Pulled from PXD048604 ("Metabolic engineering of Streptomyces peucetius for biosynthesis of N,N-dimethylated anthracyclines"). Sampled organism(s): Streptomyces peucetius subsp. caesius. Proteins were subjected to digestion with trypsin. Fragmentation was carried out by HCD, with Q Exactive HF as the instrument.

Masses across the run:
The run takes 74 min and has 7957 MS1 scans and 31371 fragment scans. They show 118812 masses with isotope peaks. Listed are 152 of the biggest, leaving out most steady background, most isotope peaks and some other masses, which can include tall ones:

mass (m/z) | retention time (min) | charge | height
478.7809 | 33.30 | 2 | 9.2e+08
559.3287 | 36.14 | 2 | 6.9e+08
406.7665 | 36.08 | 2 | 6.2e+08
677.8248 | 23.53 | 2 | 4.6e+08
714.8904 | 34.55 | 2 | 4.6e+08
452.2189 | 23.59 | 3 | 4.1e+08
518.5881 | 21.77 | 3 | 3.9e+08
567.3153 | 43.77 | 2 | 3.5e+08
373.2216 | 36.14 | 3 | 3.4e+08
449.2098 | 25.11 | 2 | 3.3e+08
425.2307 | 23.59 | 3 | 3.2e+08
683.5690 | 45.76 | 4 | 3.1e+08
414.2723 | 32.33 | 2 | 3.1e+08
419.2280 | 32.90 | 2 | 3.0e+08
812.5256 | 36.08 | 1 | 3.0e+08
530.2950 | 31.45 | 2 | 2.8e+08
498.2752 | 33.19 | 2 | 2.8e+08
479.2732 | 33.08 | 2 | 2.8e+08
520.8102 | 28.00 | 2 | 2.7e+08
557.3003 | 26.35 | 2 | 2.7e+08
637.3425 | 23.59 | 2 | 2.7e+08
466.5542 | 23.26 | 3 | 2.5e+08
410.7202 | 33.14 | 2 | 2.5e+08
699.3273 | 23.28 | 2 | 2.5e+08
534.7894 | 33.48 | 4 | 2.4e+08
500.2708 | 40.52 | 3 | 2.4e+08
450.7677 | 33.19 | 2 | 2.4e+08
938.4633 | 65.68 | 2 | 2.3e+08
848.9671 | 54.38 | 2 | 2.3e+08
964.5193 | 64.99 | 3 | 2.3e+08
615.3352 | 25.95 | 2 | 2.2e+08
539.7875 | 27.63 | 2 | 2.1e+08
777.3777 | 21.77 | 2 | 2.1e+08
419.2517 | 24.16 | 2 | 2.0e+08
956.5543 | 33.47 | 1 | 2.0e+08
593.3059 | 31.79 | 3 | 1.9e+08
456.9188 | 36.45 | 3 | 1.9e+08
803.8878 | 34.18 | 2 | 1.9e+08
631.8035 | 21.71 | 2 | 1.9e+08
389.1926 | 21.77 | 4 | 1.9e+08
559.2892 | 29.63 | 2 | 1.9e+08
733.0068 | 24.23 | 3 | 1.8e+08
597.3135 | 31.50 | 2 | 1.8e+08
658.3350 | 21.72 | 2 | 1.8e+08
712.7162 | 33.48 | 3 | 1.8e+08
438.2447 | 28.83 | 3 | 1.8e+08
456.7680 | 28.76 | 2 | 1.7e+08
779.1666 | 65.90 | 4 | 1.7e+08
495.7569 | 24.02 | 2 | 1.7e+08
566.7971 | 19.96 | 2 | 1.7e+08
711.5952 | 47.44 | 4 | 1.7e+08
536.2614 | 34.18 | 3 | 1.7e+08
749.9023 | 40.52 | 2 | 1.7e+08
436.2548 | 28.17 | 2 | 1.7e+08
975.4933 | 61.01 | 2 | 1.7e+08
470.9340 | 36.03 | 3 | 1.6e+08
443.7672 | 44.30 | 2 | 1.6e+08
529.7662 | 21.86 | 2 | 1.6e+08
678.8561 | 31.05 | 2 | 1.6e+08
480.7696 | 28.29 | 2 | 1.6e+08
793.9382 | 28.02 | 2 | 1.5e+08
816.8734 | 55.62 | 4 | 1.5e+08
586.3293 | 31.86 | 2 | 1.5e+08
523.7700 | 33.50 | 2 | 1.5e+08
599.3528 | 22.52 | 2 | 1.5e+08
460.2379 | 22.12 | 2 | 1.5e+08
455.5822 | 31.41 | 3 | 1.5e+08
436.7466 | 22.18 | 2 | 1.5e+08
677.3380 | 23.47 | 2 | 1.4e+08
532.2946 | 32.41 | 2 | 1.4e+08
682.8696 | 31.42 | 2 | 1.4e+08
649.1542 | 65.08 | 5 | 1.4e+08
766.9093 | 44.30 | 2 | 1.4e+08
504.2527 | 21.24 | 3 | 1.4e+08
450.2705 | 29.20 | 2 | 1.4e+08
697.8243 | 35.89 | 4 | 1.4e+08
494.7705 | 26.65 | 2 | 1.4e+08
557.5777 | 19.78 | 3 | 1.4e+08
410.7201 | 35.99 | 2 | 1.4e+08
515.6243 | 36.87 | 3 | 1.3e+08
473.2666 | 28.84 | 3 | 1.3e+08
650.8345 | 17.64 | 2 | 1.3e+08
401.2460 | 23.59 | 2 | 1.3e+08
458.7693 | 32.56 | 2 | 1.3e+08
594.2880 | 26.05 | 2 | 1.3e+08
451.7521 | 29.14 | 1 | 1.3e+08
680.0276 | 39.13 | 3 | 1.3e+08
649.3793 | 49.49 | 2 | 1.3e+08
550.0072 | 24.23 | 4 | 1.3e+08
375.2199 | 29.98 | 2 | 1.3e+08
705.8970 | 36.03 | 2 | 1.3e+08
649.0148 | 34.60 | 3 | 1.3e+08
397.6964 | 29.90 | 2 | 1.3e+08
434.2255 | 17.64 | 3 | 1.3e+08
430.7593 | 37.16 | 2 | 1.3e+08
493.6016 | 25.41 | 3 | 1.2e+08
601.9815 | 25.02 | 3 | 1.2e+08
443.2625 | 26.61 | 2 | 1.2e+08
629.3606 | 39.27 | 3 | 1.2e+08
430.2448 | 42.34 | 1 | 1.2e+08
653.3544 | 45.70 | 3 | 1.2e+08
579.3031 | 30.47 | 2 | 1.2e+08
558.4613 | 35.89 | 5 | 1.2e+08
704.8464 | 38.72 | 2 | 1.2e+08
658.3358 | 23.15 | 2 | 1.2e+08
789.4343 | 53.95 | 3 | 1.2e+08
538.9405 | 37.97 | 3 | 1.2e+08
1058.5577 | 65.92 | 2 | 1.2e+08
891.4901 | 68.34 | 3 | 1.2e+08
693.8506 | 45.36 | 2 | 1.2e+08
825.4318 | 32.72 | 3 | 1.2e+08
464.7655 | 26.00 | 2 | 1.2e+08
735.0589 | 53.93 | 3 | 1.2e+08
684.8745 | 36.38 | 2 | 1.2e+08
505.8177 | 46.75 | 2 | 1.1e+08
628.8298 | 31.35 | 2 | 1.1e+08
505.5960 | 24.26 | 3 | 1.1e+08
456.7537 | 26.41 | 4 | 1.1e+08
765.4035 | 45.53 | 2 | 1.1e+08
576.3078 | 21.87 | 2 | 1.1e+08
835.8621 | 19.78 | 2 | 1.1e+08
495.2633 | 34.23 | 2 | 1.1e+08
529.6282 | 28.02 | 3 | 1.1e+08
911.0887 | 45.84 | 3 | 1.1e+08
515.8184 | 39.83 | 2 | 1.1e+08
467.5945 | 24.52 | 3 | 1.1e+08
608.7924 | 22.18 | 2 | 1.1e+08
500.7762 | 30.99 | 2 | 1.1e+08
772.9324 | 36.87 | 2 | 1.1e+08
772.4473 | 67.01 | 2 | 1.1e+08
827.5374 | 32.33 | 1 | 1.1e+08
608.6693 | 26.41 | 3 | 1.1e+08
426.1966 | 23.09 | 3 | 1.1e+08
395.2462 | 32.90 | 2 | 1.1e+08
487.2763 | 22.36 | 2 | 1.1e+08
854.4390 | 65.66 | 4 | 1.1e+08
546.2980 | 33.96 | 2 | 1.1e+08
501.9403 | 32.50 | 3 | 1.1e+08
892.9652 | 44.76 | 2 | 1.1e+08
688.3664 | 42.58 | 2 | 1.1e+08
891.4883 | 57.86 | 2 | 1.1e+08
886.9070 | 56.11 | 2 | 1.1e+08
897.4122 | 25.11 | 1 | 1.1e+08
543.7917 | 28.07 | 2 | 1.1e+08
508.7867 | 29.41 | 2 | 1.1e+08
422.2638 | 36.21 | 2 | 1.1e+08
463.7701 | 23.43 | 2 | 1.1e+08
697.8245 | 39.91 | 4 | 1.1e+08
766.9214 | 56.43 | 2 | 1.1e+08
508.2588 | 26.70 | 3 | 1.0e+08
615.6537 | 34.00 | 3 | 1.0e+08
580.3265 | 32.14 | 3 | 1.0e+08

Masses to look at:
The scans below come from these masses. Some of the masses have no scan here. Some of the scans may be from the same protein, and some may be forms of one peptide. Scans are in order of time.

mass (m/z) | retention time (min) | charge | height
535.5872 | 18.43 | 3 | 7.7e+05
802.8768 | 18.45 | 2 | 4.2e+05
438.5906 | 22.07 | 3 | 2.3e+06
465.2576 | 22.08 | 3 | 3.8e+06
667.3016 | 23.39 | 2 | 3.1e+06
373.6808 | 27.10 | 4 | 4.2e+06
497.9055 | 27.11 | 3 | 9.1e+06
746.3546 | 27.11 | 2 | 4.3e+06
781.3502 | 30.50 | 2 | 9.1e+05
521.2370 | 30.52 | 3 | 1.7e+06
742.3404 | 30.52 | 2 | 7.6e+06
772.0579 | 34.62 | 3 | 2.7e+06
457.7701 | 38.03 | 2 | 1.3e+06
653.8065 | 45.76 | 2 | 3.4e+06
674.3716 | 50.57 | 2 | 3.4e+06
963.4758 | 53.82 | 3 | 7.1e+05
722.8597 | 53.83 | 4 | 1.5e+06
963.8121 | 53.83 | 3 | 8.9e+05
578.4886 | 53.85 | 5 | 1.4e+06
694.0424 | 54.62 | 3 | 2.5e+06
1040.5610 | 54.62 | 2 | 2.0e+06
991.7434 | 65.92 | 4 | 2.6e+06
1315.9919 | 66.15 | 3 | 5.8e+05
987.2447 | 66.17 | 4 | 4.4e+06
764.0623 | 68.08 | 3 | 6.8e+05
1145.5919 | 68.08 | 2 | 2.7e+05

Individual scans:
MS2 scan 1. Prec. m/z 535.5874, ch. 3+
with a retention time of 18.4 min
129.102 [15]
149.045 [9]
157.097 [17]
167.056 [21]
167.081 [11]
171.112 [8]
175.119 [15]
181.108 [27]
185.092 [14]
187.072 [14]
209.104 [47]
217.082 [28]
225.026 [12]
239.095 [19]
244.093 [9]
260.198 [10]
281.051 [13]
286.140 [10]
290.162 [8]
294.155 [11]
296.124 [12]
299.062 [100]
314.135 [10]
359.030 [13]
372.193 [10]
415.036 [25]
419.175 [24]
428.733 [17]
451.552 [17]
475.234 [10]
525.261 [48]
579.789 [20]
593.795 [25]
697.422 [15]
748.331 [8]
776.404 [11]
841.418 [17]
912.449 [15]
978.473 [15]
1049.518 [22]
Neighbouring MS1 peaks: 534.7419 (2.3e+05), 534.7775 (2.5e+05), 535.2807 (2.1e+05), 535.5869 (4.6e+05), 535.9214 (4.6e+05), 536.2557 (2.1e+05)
Identified fragments: 419.18 is y4; 209.10 is b2 +HA; 1049.52 is b10; 525.26 is b10²⁺; 593.80 is b11²⁺ +H; 217.08 is y2-H2O; 290.16 is b3-H2O; 181.11 is a2; 286.14 is internal AVD; 296.12 is internal PSE-H2O; 314.14 is internal PSE
Best hit: HAVDQLRGGDHPSES
Assignment confidence: 60%
Alternative assignments: nothing close

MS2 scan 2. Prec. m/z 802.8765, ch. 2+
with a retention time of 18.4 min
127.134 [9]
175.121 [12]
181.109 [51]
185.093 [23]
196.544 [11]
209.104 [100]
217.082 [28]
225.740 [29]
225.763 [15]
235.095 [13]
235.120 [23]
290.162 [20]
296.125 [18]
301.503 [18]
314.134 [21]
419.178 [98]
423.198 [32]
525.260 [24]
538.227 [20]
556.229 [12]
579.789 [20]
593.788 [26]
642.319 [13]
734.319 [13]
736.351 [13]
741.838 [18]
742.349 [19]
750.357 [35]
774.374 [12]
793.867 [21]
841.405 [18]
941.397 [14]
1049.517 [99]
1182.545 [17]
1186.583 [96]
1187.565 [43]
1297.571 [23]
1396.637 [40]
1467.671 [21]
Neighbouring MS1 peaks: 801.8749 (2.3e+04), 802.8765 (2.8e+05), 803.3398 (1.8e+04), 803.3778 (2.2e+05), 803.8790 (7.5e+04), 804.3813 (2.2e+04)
Identified fragments: 235.10 is y2 +ES; 419.18 is y4 +PS; 556.23 is y5 +H; 941.40 is y9; 1182.55 is y11 +QL; 1297.57 is y12 +D; 1396.64 is y13 +V; 1467.67 is y14 +A; 209.10 is b2 +HA; 423.20 is b4 +VD; 1049.52 is b10; 525.26 is b10²⁺; 1186.58 is b11 +H; 593.79 is b11²⁺; 642.32 is b12²⁺ +P; 750.36 is b14²⁺ +SE; 217.08 is y2-H2O; 538.23 is y5-H2O; 290.16 is b3-H2O; 741.84 is b14-NH3²⁺; 181.11 is a2; 793.87 is precursor-H2O²⁺; 185.09 is internal PS; 235.12 is internal HP; 296.13 is internal PSE-H2O; 314.13 is internal PSE
Best hit: HAVDQLRGGDHPSES
Assignment confidence: 99%
Alternative assignments: nothing close

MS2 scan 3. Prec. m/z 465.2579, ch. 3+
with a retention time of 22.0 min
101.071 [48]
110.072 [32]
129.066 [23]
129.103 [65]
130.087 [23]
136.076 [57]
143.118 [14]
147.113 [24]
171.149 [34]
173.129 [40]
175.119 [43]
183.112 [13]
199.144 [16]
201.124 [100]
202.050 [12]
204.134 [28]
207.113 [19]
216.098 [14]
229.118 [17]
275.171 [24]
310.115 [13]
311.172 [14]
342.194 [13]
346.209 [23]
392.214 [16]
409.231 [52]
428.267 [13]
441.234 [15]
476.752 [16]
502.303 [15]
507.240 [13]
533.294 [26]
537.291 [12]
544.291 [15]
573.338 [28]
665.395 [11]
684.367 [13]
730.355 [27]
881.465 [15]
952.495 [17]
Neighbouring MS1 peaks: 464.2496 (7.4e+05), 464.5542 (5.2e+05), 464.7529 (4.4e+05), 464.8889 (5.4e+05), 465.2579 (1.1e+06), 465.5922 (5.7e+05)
Identified fragments: 175.12 is y1 +R; 409.23 is y3 +PH; 537.29 is y4 +Q; 881.47 is y7 +SEK; 441.23 is y7²⁺; 952.50 is y8 +A; 476.75 is y8²⁺; 533.29 is y9²⁺ +L; 129.07 is b2 +GA; 216.10 is b3 +S; 311.17 is b4-H2O; 101.07 is a2; 110.07 is imm H
Best hit: GASLLASEKQPHR
Assignment confidence: 99%
Alternative assignments: nothing close
Source protein: rRNA cytosine-C5-methyltransferase (OGH68_06000, A0ABY6I255)

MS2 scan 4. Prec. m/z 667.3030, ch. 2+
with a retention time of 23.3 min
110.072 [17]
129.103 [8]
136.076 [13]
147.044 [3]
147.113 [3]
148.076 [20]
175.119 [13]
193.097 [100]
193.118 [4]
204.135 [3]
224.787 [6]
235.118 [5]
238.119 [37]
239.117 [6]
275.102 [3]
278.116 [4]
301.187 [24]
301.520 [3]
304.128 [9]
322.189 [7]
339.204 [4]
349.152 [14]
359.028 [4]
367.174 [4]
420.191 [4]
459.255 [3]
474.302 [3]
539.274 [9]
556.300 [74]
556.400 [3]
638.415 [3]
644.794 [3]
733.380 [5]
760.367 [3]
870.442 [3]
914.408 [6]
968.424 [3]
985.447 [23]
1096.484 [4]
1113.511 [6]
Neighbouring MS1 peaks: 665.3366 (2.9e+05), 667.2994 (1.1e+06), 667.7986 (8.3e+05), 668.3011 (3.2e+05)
Identified fragments: -
Best hit: unassigned

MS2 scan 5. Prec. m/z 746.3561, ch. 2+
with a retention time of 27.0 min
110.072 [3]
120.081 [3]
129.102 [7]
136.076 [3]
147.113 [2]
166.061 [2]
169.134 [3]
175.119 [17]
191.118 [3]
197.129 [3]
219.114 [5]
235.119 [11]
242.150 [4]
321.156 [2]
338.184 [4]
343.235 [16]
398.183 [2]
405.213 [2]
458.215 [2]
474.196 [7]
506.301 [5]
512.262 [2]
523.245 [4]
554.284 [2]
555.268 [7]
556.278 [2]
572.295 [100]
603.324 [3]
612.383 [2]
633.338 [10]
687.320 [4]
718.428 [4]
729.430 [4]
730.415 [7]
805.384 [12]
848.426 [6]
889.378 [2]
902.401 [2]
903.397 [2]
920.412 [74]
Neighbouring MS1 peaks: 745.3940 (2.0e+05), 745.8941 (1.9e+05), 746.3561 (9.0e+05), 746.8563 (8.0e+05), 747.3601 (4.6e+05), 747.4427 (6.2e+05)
Identified fragments: 175.12 is y1 +R; 338.18 is y2 +Y; 572.30 is y4 +PH; 687.32 is y5 +D; 889.38 is y7 +SD; 523.25 is y8²⁺ +R; 219.11 is b2 +FA; 603.32 is b5 +IDR; 805.38 is b7 +SD; 920.41 is b8 +D; 321.16 is y2-NH3; 458.22 is y3-NH3; 554.28 is y4-H2O; 555.27 is y4-NH3; 902.40 is b8-H2O; 191.12 is a2; 235.12 is internal PH; 398.18 is internal PHY; 474.20 is internal DRSD; 110.07 is imm H; 120.08 is imm F; 136.08 is imm Y; 903.40 is b8-H2O iso1
Best hit: FAIDRSDDPHYR
Assignment confidence: 99%
Alternative assignments: nothing close

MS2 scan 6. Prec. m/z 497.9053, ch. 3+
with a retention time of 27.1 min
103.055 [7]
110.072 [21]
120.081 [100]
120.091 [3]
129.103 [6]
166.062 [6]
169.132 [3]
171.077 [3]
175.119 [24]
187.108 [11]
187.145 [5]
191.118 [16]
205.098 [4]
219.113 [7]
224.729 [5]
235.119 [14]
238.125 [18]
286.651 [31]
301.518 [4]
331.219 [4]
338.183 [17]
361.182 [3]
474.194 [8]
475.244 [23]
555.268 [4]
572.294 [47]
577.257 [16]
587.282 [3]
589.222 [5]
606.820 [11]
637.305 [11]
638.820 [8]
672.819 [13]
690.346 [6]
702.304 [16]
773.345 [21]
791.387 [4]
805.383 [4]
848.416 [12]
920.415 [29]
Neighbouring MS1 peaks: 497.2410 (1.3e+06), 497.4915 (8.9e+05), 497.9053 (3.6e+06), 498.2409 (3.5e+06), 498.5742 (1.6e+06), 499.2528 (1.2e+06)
Same neutral mass as scan 5, at another charge and at about the same time. Shared peaks include that scan's b2, b7, b8, y1, y2 and y4.
Identified fragments: 175.12 is y1 +R; 338.18 is y2 +Y; 475.24 is y3 +H; 238.13 is y3²⁺; 572.29 is y4 +P; 286.65 is y4²⁺; 637.31 is y10²⁺; 672.82 is y11²⁺ +A; 219.11 is b2 +FA; 805.38 is b7; 920.42 is b8 +D; 555.27 is y4-NH3; 191.12 is a2; 235.12 is internal PH; 474.19 is internal DRSD; 110.07 is imm H; 120.08 is imm F
Best hit: FAIDRSDDPHYR
Assignment confidence: 99%
Alternative assignments: nothing close
Probable second peptide in the scan: FGTLSEGER, charge 2, m/z 498.25; its peaks: 205.10 is b2; 361.18 is y3; 577.26 is y5; 690.35 is y6; 791.39 is y7; 848.42 is y8

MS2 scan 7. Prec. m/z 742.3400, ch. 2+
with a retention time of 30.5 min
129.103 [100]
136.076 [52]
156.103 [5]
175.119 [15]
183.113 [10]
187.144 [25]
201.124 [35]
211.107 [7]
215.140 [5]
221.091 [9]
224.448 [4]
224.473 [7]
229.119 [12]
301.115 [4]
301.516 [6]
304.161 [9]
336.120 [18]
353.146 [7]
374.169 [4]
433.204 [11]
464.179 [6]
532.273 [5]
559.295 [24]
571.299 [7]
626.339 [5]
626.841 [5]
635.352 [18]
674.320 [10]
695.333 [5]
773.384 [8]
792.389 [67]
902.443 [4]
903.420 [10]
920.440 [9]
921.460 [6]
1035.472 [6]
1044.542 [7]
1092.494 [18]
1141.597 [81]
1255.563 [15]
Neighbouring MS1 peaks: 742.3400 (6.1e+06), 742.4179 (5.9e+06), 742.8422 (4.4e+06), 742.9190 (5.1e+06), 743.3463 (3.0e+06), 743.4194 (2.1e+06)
Identified fragments: 175.12 is y1 +R; 304.16 is y2 +E; 433.20 is y3 +E; 532.27 is y4 +V; 695.33 is y5 +Y; 792.39 is y6 +P; 920.44 is y7 +Q; 1035.47 is y8 +D; 1092.49 is y9 +G; 1255.56 is y10 +Y; 229.12 is b2 +EV; 902.44 is y7-H2O; 903.42 is y7-NH3; 211.11 is b2-H2O; 374.17 is b3-H2O; 201.12 is a2; 221.09 is internal YG; 301.12 is internal GDQ; 336.12 is internal YGD; 464.18 is internal YGDQ; 136.08 is imm Y
Best hit: EVYGDQPYVEER
Assignment confidence: 99%
Alternative assignments: nothing close
Probable second peptide in the scan: TIKPGTLVDGAAGQR, charge 2, m/z 742.42; its peaks: 215.14 is b2; 559.30 is y6; 674.32 is y7; 773.38 is y8; 1044.54 is y11; 1141.60 is y12

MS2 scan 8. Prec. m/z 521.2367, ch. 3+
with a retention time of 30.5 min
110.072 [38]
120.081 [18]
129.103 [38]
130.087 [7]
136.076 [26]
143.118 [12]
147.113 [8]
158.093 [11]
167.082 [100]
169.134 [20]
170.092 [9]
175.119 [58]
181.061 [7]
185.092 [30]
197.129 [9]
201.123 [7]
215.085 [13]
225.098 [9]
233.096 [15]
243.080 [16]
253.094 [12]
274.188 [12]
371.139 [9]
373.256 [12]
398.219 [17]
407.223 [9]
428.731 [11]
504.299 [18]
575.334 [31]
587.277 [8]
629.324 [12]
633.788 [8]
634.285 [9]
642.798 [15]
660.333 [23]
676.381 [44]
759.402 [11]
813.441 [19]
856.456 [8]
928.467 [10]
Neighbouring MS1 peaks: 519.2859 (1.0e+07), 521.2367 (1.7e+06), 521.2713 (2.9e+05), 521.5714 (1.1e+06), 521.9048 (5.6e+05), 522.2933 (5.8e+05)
Identified fragments: 175.12 is y1 +R; 274.19 is y2 +V; 373.26 is y3 +V; 504.30 is y4 +M; 575.33 is y5 +A; 676.38 is y6 +T; 813.44 is y7 +H; 407.22 is y7²⁺; 928.47 is y8 +D; 587.28 is y10²⁺ +NM; 158.09 is y1-NH3; 398.22 is y7-H2O²⁺; 642.80 is y11-NH3²⁺; 243.08 is b2-H2O; 371.14 is b3-H2O; 233.10 is a2; 225.10 is internal DH-CO; 253.09 is internal DH; 110.07 is imm H
Best hit: EMQNMDHTAMVVR
Assignment confidence: 99%
Alternative assignments: nothing close

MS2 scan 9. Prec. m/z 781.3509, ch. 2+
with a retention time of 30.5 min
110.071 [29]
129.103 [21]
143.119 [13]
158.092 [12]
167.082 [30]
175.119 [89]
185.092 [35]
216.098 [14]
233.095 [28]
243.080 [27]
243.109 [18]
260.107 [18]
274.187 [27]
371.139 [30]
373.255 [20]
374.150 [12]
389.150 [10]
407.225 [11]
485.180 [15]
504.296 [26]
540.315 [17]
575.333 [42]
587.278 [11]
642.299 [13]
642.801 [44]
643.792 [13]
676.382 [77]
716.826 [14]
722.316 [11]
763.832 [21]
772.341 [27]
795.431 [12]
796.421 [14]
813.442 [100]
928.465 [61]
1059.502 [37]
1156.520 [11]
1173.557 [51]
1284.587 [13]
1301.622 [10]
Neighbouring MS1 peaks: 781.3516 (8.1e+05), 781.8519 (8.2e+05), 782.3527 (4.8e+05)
The same neutral mass as scan 8, at another charge and at about the same time. Shared peaks include scan 8's y3, y4, y5, y6, y7, y7²⁺, y8 and y10²⁺.
Identified fragments: 175.12 is y1 +R; 274.19 is y2 +V; 373.26 is y3 +V; 504.30 is y4 +M; 575.33 is y5 +A; 676.38 is y6 +T; 813.44 is y7 +H; 407.23 is y7²⁺; 928.47 is y8 +D; 1059.50 is y9 +M; 1173.56 is y10 +N; 587.28 is y10²⁺; 1301.62 is y11 +Q; 716.83 is y12²⁺ +M; 389.15 is b3 +EMQ; 158.09 is y1-NH3; 795.43 is y7-H2O; 796.42 is y7-NH3; 1156.52 is y10-NH3; 1284.59 is y11-NH3; 642.30 is y11-H2O²⁺; 642.80 is y11-NH3²⁺; 243.08 is b2-H2O; 371.14 is b3-H2O; 485.18 is b4-H2O; 233.10 is a2; 772.34 is precursor-H2O²⁺; 243.11 is internal QN; 260.11 is internal MQ; 374.15 is internal MQN; 110.07 is imm H
Best hit: EMQNMDHTAMVVR
Assignment confidence: 99%
Alternative assignments: nothing close

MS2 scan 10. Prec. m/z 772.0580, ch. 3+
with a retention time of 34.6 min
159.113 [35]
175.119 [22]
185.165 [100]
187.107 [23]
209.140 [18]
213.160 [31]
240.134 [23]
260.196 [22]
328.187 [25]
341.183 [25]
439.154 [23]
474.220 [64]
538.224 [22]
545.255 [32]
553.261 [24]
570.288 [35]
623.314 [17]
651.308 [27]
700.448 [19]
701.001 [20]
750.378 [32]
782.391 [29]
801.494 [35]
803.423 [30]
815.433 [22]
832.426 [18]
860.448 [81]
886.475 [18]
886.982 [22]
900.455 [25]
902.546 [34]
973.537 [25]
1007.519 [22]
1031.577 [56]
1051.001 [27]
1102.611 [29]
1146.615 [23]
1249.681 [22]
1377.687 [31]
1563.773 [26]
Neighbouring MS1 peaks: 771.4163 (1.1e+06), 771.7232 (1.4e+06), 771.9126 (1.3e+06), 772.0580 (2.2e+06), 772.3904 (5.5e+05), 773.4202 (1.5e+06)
Identified fragments: 260.20 is y2 +LK; 700.45 is y6; 801.49 is y7 +T; 902.55 is y8 +T; 1031.58 is y9 +E; 1146.62 is y10 +D; 1377.69 is y12 +AC(+57.02); 1563.77 is y14 +SV; 782.39 is y14²⁺; 900.46 is y16²⁺ +HV; 1051.00 is y19²⁺ +DAD; 701.00 is y19³⁺; 213.16 is b2 +LV; 328.19 is b3 +D; 651.31 is b6 +ADH; 750.38 is b7 +V; 1007.52 is b10 +SVA; 185.17 is a2; 623.31 is a6; 159.11 is internal VS-CO; 187.11 is internal VS; 439.15 is internal DADH
Best hit: LVDADHVSVAC(+57.02)DETTGRVQLK with an M+1 precursor
Assignment confidence: 99%
Alternative assignments: nothing close

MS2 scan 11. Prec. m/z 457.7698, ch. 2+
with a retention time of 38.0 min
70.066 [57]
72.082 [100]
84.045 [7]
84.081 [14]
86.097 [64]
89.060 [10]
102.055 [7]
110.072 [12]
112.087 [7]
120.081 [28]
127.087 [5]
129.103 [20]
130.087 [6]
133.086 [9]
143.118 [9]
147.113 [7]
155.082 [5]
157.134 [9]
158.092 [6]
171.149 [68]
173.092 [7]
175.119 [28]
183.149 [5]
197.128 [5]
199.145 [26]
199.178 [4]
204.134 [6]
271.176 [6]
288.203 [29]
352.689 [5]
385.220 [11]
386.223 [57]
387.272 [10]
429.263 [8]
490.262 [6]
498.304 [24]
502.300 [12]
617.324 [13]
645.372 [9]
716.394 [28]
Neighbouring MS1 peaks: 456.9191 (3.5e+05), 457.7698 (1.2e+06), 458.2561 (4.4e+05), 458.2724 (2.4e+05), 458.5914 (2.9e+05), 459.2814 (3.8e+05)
Identified fragments: 175.12 is y1 +R; 288.20 is y2 +L; 387.27 is y3 +V; 502.30 is y4 +D; 617.32 is y5 +D; 716.39 is y6 +V; 199.15 is b2 +VV; 158.09 is y1-NH3; 271.18 is y2-NH3; 171.15 is a2; 72.08 is imm V; 86.10 is imm L/I; 112.09 is imm R-NH3
Best hit: VVVDDVLR
Assignment confidence: 99%
Alternative assignments: nothing close
Source protein: rRNA cytosine-C5-methyltransferase (OGH68_06000, A0ABY6I255)

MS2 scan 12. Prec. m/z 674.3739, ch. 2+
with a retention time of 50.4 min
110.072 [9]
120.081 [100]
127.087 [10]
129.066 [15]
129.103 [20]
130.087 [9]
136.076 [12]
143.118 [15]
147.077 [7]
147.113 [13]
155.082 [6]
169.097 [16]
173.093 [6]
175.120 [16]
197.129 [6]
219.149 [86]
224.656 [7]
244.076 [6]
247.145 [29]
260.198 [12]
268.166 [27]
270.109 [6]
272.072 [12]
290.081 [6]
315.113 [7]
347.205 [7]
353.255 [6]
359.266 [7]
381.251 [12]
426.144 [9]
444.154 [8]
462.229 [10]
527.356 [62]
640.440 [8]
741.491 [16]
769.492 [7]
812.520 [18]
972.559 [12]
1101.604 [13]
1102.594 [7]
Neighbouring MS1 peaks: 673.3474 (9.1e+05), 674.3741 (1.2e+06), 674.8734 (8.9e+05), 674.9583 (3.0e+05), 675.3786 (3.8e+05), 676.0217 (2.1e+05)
Identified fragments: 147.11 is y1 +K; 260.20 is y2 +L; 359.27 is y3 +V; 527.36 is y5 +PA; 640.44 is y6 +L; 741.49 is y7 +T; 812.52 is y8 +A; 972.56 is y9 +C(+57.02); 1101.60 is y10 +E; 247.15 is b2 +FV; 129.10 is y1-H2O; 130.09 is y1-NH3; 219.15 is a2; 155.08 is internal AT-H2O; 169.10 is internal PA; 173.09 is internal AT; 268.17 is internal PAV; 272.07 is internal EC(+57.02)-H2O; 290.08 is internal EC(+57.02); 381.25 is internal LPAV; 120.08 is imm F
Best hit: FVEC(+57.02)ATLPAVLK
Assignment confidence: 99%
Alternative assignments: nothing close
Source protein: Response regulatory domain-containing protein (OGH68_09450, A0ABY6I6U3)

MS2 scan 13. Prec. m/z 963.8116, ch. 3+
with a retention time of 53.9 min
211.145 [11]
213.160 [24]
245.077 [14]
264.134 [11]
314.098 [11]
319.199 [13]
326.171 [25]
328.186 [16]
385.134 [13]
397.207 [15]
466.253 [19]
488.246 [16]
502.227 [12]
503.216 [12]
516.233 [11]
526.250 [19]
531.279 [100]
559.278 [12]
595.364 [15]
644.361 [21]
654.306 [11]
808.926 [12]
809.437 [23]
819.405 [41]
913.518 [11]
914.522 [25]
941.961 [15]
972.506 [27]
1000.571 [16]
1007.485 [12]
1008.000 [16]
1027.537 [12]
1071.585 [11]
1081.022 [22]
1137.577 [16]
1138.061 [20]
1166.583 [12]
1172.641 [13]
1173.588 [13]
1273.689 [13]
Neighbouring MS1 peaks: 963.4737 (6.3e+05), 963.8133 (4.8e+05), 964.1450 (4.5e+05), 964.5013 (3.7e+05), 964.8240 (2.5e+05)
Identified fragments: 595.36 is y5; 914.52 is y7 +RY; 941.96 is y16²⁺; 1007.49 is y17²⁺ +M; 1081.02 is y18²⁺ +F; 213.16 is b2 +LV; 328.19 is b3 +D; 526.25 is b5-H2O
Best hit: LVDESALFMGMTAENLHDRYPHITK with an M+1 precursor
Assignment confidence: 90%
Alternative assignments: nothing close

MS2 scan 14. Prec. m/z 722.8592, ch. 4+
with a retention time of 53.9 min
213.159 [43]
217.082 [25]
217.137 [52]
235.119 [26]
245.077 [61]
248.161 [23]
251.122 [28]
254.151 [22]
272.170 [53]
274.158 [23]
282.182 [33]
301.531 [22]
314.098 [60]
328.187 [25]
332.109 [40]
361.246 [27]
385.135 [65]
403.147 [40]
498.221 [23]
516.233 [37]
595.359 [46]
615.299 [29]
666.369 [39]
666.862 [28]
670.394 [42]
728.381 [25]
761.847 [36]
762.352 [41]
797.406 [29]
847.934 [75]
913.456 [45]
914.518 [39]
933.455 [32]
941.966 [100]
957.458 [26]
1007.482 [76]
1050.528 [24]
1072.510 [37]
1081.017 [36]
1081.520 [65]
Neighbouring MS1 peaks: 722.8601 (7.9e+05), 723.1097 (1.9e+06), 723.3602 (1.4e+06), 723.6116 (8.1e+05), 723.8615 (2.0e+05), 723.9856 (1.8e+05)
Identified fragments: 248.16 is y2 +TK; 361.25 is y3 +I; 595.36 is y5 +PH; 914.52 is y7 +RY; 797.41 is y13²⁺; 847.93 is y14²⁺ +T; 913.46 is y15²⁺ +M; 941.97 is y16²⁺ +G; 1007.48 is y17²⁺ +M; 1081.02 is y18²⁺ +F; 213.16 is b2 +LV; 328.19 is b3 +D; 615.30 is b6 +ESA; 728.38 is b7 +L; 933.46 is y16-NH3²⁺; 1072.51 is y18-NH3²⁺; 217.08 is internal ES; 235.12 is internal PH; 245.08 is internal DE; 314.10 is internal DES-H2O; 332.11 is internal DES; 403.15 is internal DESA; 1081.52 is y18²⁺ iso1
Best hit: LVDESALFMGMTAENLHDRYPHITK
Assignment confidence: 99%
Alternative assignments: nothing close

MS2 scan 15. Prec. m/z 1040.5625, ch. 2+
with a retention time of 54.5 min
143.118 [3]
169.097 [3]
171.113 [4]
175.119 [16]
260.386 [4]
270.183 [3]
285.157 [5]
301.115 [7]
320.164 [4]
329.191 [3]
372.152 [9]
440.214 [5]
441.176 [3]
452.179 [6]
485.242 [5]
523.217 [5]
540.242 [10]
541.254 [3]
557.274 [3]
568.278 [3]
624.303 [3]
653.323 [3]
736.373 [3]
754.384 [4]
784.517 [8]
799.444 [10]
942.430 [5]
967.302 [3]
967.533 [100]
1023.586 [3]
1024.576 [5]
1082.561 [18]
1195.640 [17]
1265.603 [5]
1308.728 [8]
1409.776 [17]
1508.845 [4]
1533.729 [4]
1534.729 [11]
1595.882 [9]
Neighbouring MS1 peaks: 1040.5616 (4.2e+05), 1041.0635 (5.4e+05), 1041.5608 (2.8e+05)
Identified fragments: 175.12 is y1 +R; 799.44 is y8; 967.53 is y10 +PA; 1082.56 is y11 +D; 1195.64 is y12 +L; 1308.73 is y13 +L; 1409.78 is y14 +T; 1508.85 is y15 +V; 1595.88 is y16 +S; 301.12 is b3 +GDQ; 372.15 is b4 +A; 653.32 is b7-H2O; 143.12 is internal VA-CO; 169.10 is internal PA; 171.11 is internal VA
Best hit: GDQALSVTLLDPAPSVAAAQR
Assignment confidence: 99%
Alternative assignments: nothing close

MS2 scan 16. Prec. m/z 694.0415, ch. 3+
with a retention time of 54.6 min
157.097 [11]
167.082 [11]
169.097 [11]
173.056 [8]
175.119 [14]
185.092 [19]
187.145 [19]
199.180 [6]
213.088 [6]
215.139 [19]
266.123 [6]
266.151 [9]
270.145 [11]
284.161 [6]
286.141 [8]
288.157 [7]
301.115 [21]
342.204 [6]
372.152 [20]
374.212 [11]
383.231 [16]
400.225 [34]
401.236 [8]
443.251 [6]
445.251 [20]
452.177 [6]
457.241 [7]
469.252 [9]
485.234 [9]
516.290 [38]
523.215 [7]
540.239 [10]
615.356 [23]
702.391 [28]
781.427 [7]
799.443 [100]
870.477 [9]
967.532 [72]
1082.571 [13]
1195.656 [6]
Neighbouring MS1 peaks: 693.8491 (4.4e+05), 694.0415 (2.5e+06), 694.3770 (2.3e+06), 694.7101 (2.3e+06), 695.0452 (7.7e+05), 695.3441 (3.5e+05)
The same neutral mass as scan 15, at another charge and at about the same time. The peaks in common include that scan's b3, b4, y1, y8, y10 and y12.
Identified fragments: 175.12 is y1 +R; 374.21 is y3 +AQ; 445.25 is y4 +A; 516.29 is y5 +A; 615.36 is y6 +V; 702.39 is y7 +S; 799.44 is y8 +P; 400.23 is y8²⁺; 870.48 is y9 +A; 967.53 is y10 +P; 1195.66 is y12 +LD; 173.06 is b2 +GD; 301.12 is b3 +Q; 372.15 is b4 +A; 485.23 is b5 +L; 781.43 is y8-H2O; 457.24 is a5; 157.10 is internal PS-CO; 167.08 is internal PS-H2O; 169.10 is internal PA; 185.09 is internal PS; 187.15 is internal TL-CO; 213.09 is internal DP; 215.14 is internal TL; 266.15 is internal PAP; 270.15 is internal SVT-H2O; 284.16 is internal PSV; 288.16 is internal SVT; 342.20 is internal LLD; 401.24 is internal LSVT; 443.25 is internal TLLD
Best hit: GDQALSVTLLDPAPSVAAAQR
Assignment confidence: 99%
Alternative assignments: nothing close

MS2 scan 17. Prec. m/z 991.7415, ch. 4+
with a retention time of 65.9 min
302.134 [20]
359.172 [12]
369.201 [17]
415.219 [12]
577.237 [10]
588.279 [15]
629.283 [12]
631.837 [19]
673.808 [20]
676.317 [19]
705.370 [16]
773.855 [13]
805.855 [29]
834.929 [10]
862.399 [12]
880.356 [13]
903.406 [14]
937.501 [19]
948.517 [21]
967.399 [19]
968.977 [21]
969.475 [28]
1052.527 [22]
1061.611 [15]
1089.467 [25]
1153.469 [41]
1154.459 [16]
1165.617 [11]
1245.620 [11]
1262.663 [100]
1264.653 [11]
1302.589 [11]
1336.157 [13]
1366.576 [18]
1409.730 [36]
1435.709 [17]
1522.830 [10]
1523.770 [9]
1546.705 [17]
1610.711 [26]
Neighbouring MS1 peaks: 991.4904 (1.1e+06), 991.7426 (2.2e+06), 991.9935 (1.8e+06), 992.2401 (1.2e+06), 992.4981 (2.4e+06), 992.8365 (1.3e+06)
Identified fragments: 369.20 is y3 +HGR; 676.32 is y6 +GSY; 880.36 is y8 +GM(+15.99); 967.40 is y9 +S; 1153.47 is y11 +GE; 577.24 is y11²⁺; 1366.58 is y14 +GGV; 1610.71 is y16 +PF; 805.86 is y16²⁺; 862.40 is y17²⁺ +L; 1336.16 is y26²⁺; 415.22 is b4; 903.41 is y9-CH4SO; 1089.47 is y11-CH4SO; 1302.59 is y14-CH4SO; 1546.71 is y16-CH4SO; 773.86 is y16-CH4SO²⁺; 302.13 is internal TAE; 359.17 is internal PFGG
Best hit: LTAETSSGGLGFGLPLAHLTISDLPFGGVGESGM(+15.99)GSYHGR with an M+2 precursor
Assignment confidence: 90%
Alternative assignments: nothing close

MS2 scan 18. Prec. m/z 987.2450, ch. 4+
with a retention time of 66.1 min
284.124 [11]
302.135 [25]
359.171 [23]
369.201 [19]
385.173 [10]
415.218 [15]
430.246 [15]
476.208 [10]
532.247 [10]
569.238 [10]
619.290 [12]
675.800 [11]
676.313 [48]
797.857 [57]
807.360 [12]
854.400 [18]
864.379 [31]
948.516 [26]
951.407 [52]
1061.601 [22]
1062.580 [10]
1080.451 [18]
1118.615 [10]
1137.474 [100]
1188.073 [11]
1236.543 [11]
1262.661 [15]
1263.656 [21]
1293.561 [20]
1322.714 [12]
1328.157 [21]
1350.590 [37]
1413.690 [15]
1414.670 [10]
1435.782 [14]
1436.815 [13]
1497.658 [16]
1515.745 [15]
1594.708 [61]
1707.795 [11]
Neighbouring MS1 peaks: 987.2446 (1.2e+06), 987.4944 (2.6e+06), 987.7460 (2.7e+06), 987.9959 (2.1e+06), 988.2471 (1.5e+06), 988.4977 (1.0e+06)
Identified fragments: 369.20 is y3 +HGR; 619.29 is y5 +SY; 676.31 is y6 +G; 807.36 is y7 +M; 864.38 is y8 +G; 951.41 is y9 +S; 476.21 is y9²⁺; 1080.45 is y10 +E; 1137.47 is y11 +G; 569.24 is y11²⁺; 1236.54 is y12 +V; 1293.56 is y13 +G; 1350.59 is y14 +G; 675.80 is y14²⁺; 1497.66 is y15 +F; 1594.71 is y16 +P; 797.86 is y16²⁺; 532.25 is y16³⁺; 1707.80 is y17 +L; 854.40 is y17²⁺; 1328.16 is y26²⁺; 415.22 is b4; 1062.58 is b22²⁺; 284.12 is internal TAE-H2O; 302.14 is internal TAE; 359.17 is internal PFGG
Best hit: LTAETSSGGLGFGLPLAHLTISDLPFGGVGESGMGSYHGR
Assignment confidence: 90%
Alternative assignments: nothing close

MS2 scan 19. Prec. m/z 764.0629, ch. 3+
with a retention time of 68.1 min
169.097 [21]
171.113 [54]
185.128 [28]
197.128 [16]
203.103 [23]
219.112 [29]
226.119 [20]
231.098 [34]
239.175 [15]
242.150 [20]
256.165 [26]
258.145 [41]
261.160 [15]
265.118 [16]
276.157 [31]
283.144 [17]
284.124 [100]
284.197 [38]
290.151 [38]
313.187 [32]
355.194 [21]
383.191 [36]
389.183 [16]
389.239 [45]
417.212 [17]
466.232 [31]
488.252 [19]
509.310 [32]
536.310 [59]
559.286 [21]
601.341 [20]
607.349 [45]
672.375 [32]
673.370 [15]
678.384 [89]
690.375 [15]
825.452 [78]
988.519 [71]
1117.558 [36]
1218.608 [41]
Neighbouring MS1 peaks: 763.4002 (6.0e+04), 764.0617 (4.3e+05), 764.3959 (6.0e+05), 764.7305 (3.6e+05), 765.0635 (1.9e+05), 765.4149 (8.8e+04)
Identified fragments: 276.16 is y2 +EK; 389.24 is y3 +L; 536.31 is y4 +F; 607.35 is y5 +A; 678.38 is y6 +A; 825.45 is y7 +F; 988.52 is y8 +Y; 1117.56 is y9 +E; 559.29 is y9²⁺; 1218.61 is y10 +T; 171.11 is b2 +VA; 284.20 is b3 +I; 690.38 is b7; 258.15 is y2-H2O; 509.31 is b6-H2O; 672.38 is b7-H2O; 169.10 is internal PA; 185.13 is internal AI; 203.10 is internal TE-CO; 219.11 is internal FA; 231.10 is internal TE; 256.17 is internal AIA; 261.16 is internal FL; 265.12 is internal TY; 284.12 is internal PAD; 290.15 is internal FAA; 383.19 is internal PADV
Best hit: VAIAATYPADVTEYFAAFLEK
Assignment confidence: 99%
Alternative assignments: nothing close

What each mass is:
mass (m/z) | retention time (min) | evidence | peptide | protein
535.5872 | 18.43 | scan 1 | HAVDQLRGGDHPSES (uncertain) | -
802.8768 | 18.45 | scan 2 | HAVDQLRGGDHPSES | -
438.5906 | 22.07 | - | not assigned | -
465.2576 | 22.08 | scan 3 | GASLLASEKQPHR | rRNA cytosine-C5-methyltransferase (A0ABY6I255)
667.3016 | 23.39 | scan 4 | not assigned | -
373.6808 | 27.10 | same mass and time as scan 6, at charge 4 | FAIDRSDDPHYR | -
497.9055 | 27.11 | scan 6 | FAIDRSDDPHYR | -
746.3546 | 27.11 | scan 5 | FAIDRSDDPHYR | -
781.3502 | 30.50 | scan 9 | EMQNMDHTAMVVR | -
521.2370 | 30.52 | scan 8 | EMQNMDHTAMVVR | -
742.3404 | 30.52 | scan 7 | EVYGDQPYVEER | -
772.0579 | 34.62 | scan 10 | LVDADHVSVAC(+57.02)DETTGRVQLK with an M+1 precursor | -
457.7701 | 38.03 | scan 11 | VVVDDVLR | rRNA cytosine-C5-methyltransferase (A0ABY6I255)
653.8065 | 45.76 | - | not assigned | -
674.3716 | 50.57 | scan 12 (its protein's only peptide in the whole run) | FVEC(+57.02)ATLPAVLK | Response regulatory domain-containing protein (A0ABY6I6U3) (rests on one peptide)
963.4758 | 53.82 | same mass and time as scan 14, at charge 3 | LVDESALFMGMTAENLHDRYPHITK | -
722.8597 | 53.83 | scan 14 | LVDESALFMGMTAENLHDRYPHITK | -
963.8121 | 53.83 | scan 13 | LVDESALFMGMTAENLHDRYPHITK with an M+1 precursor | -
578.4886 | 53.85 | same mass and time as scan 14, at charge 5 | LVDESALFMGMTAENLHDRYPHITK | -
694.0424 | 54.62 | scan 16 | GDQALSVTLLDPAPSVAAAQR | -
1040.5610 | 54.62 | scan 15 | GDQALSVTLLDPAPSVAAAQR | -
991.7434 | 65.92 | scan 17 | LTAETSSGGLGFGLPLAHLTISDLPFGGVGESGM(+15.99)GSYHGR with an M+2 precursor | -
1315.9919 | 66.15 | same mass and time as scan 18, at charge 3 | LTAETSSGGLGFGLPLAHLTISDLPFGGVGESGMGSYHGR | -
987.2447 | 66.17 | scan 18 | LTAETSSGGLGFGLPLAHLTISDLPFGGVGESGMGSYHGR | -
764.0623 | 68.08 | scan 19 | VAIAATYPADVTEYFAAFLEK | -
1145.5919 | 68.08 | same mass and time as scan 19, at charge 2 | VAIAATYPADVTEYFAAFLEK | -

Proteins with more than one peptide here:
- Scans 3 and 11: 2 peptides of rRNA cytosine-C5-methyltransferase (OGH68_06000, A0ABY6I255). These scans cover residues 307-319 and 419-426 of its 477 residues.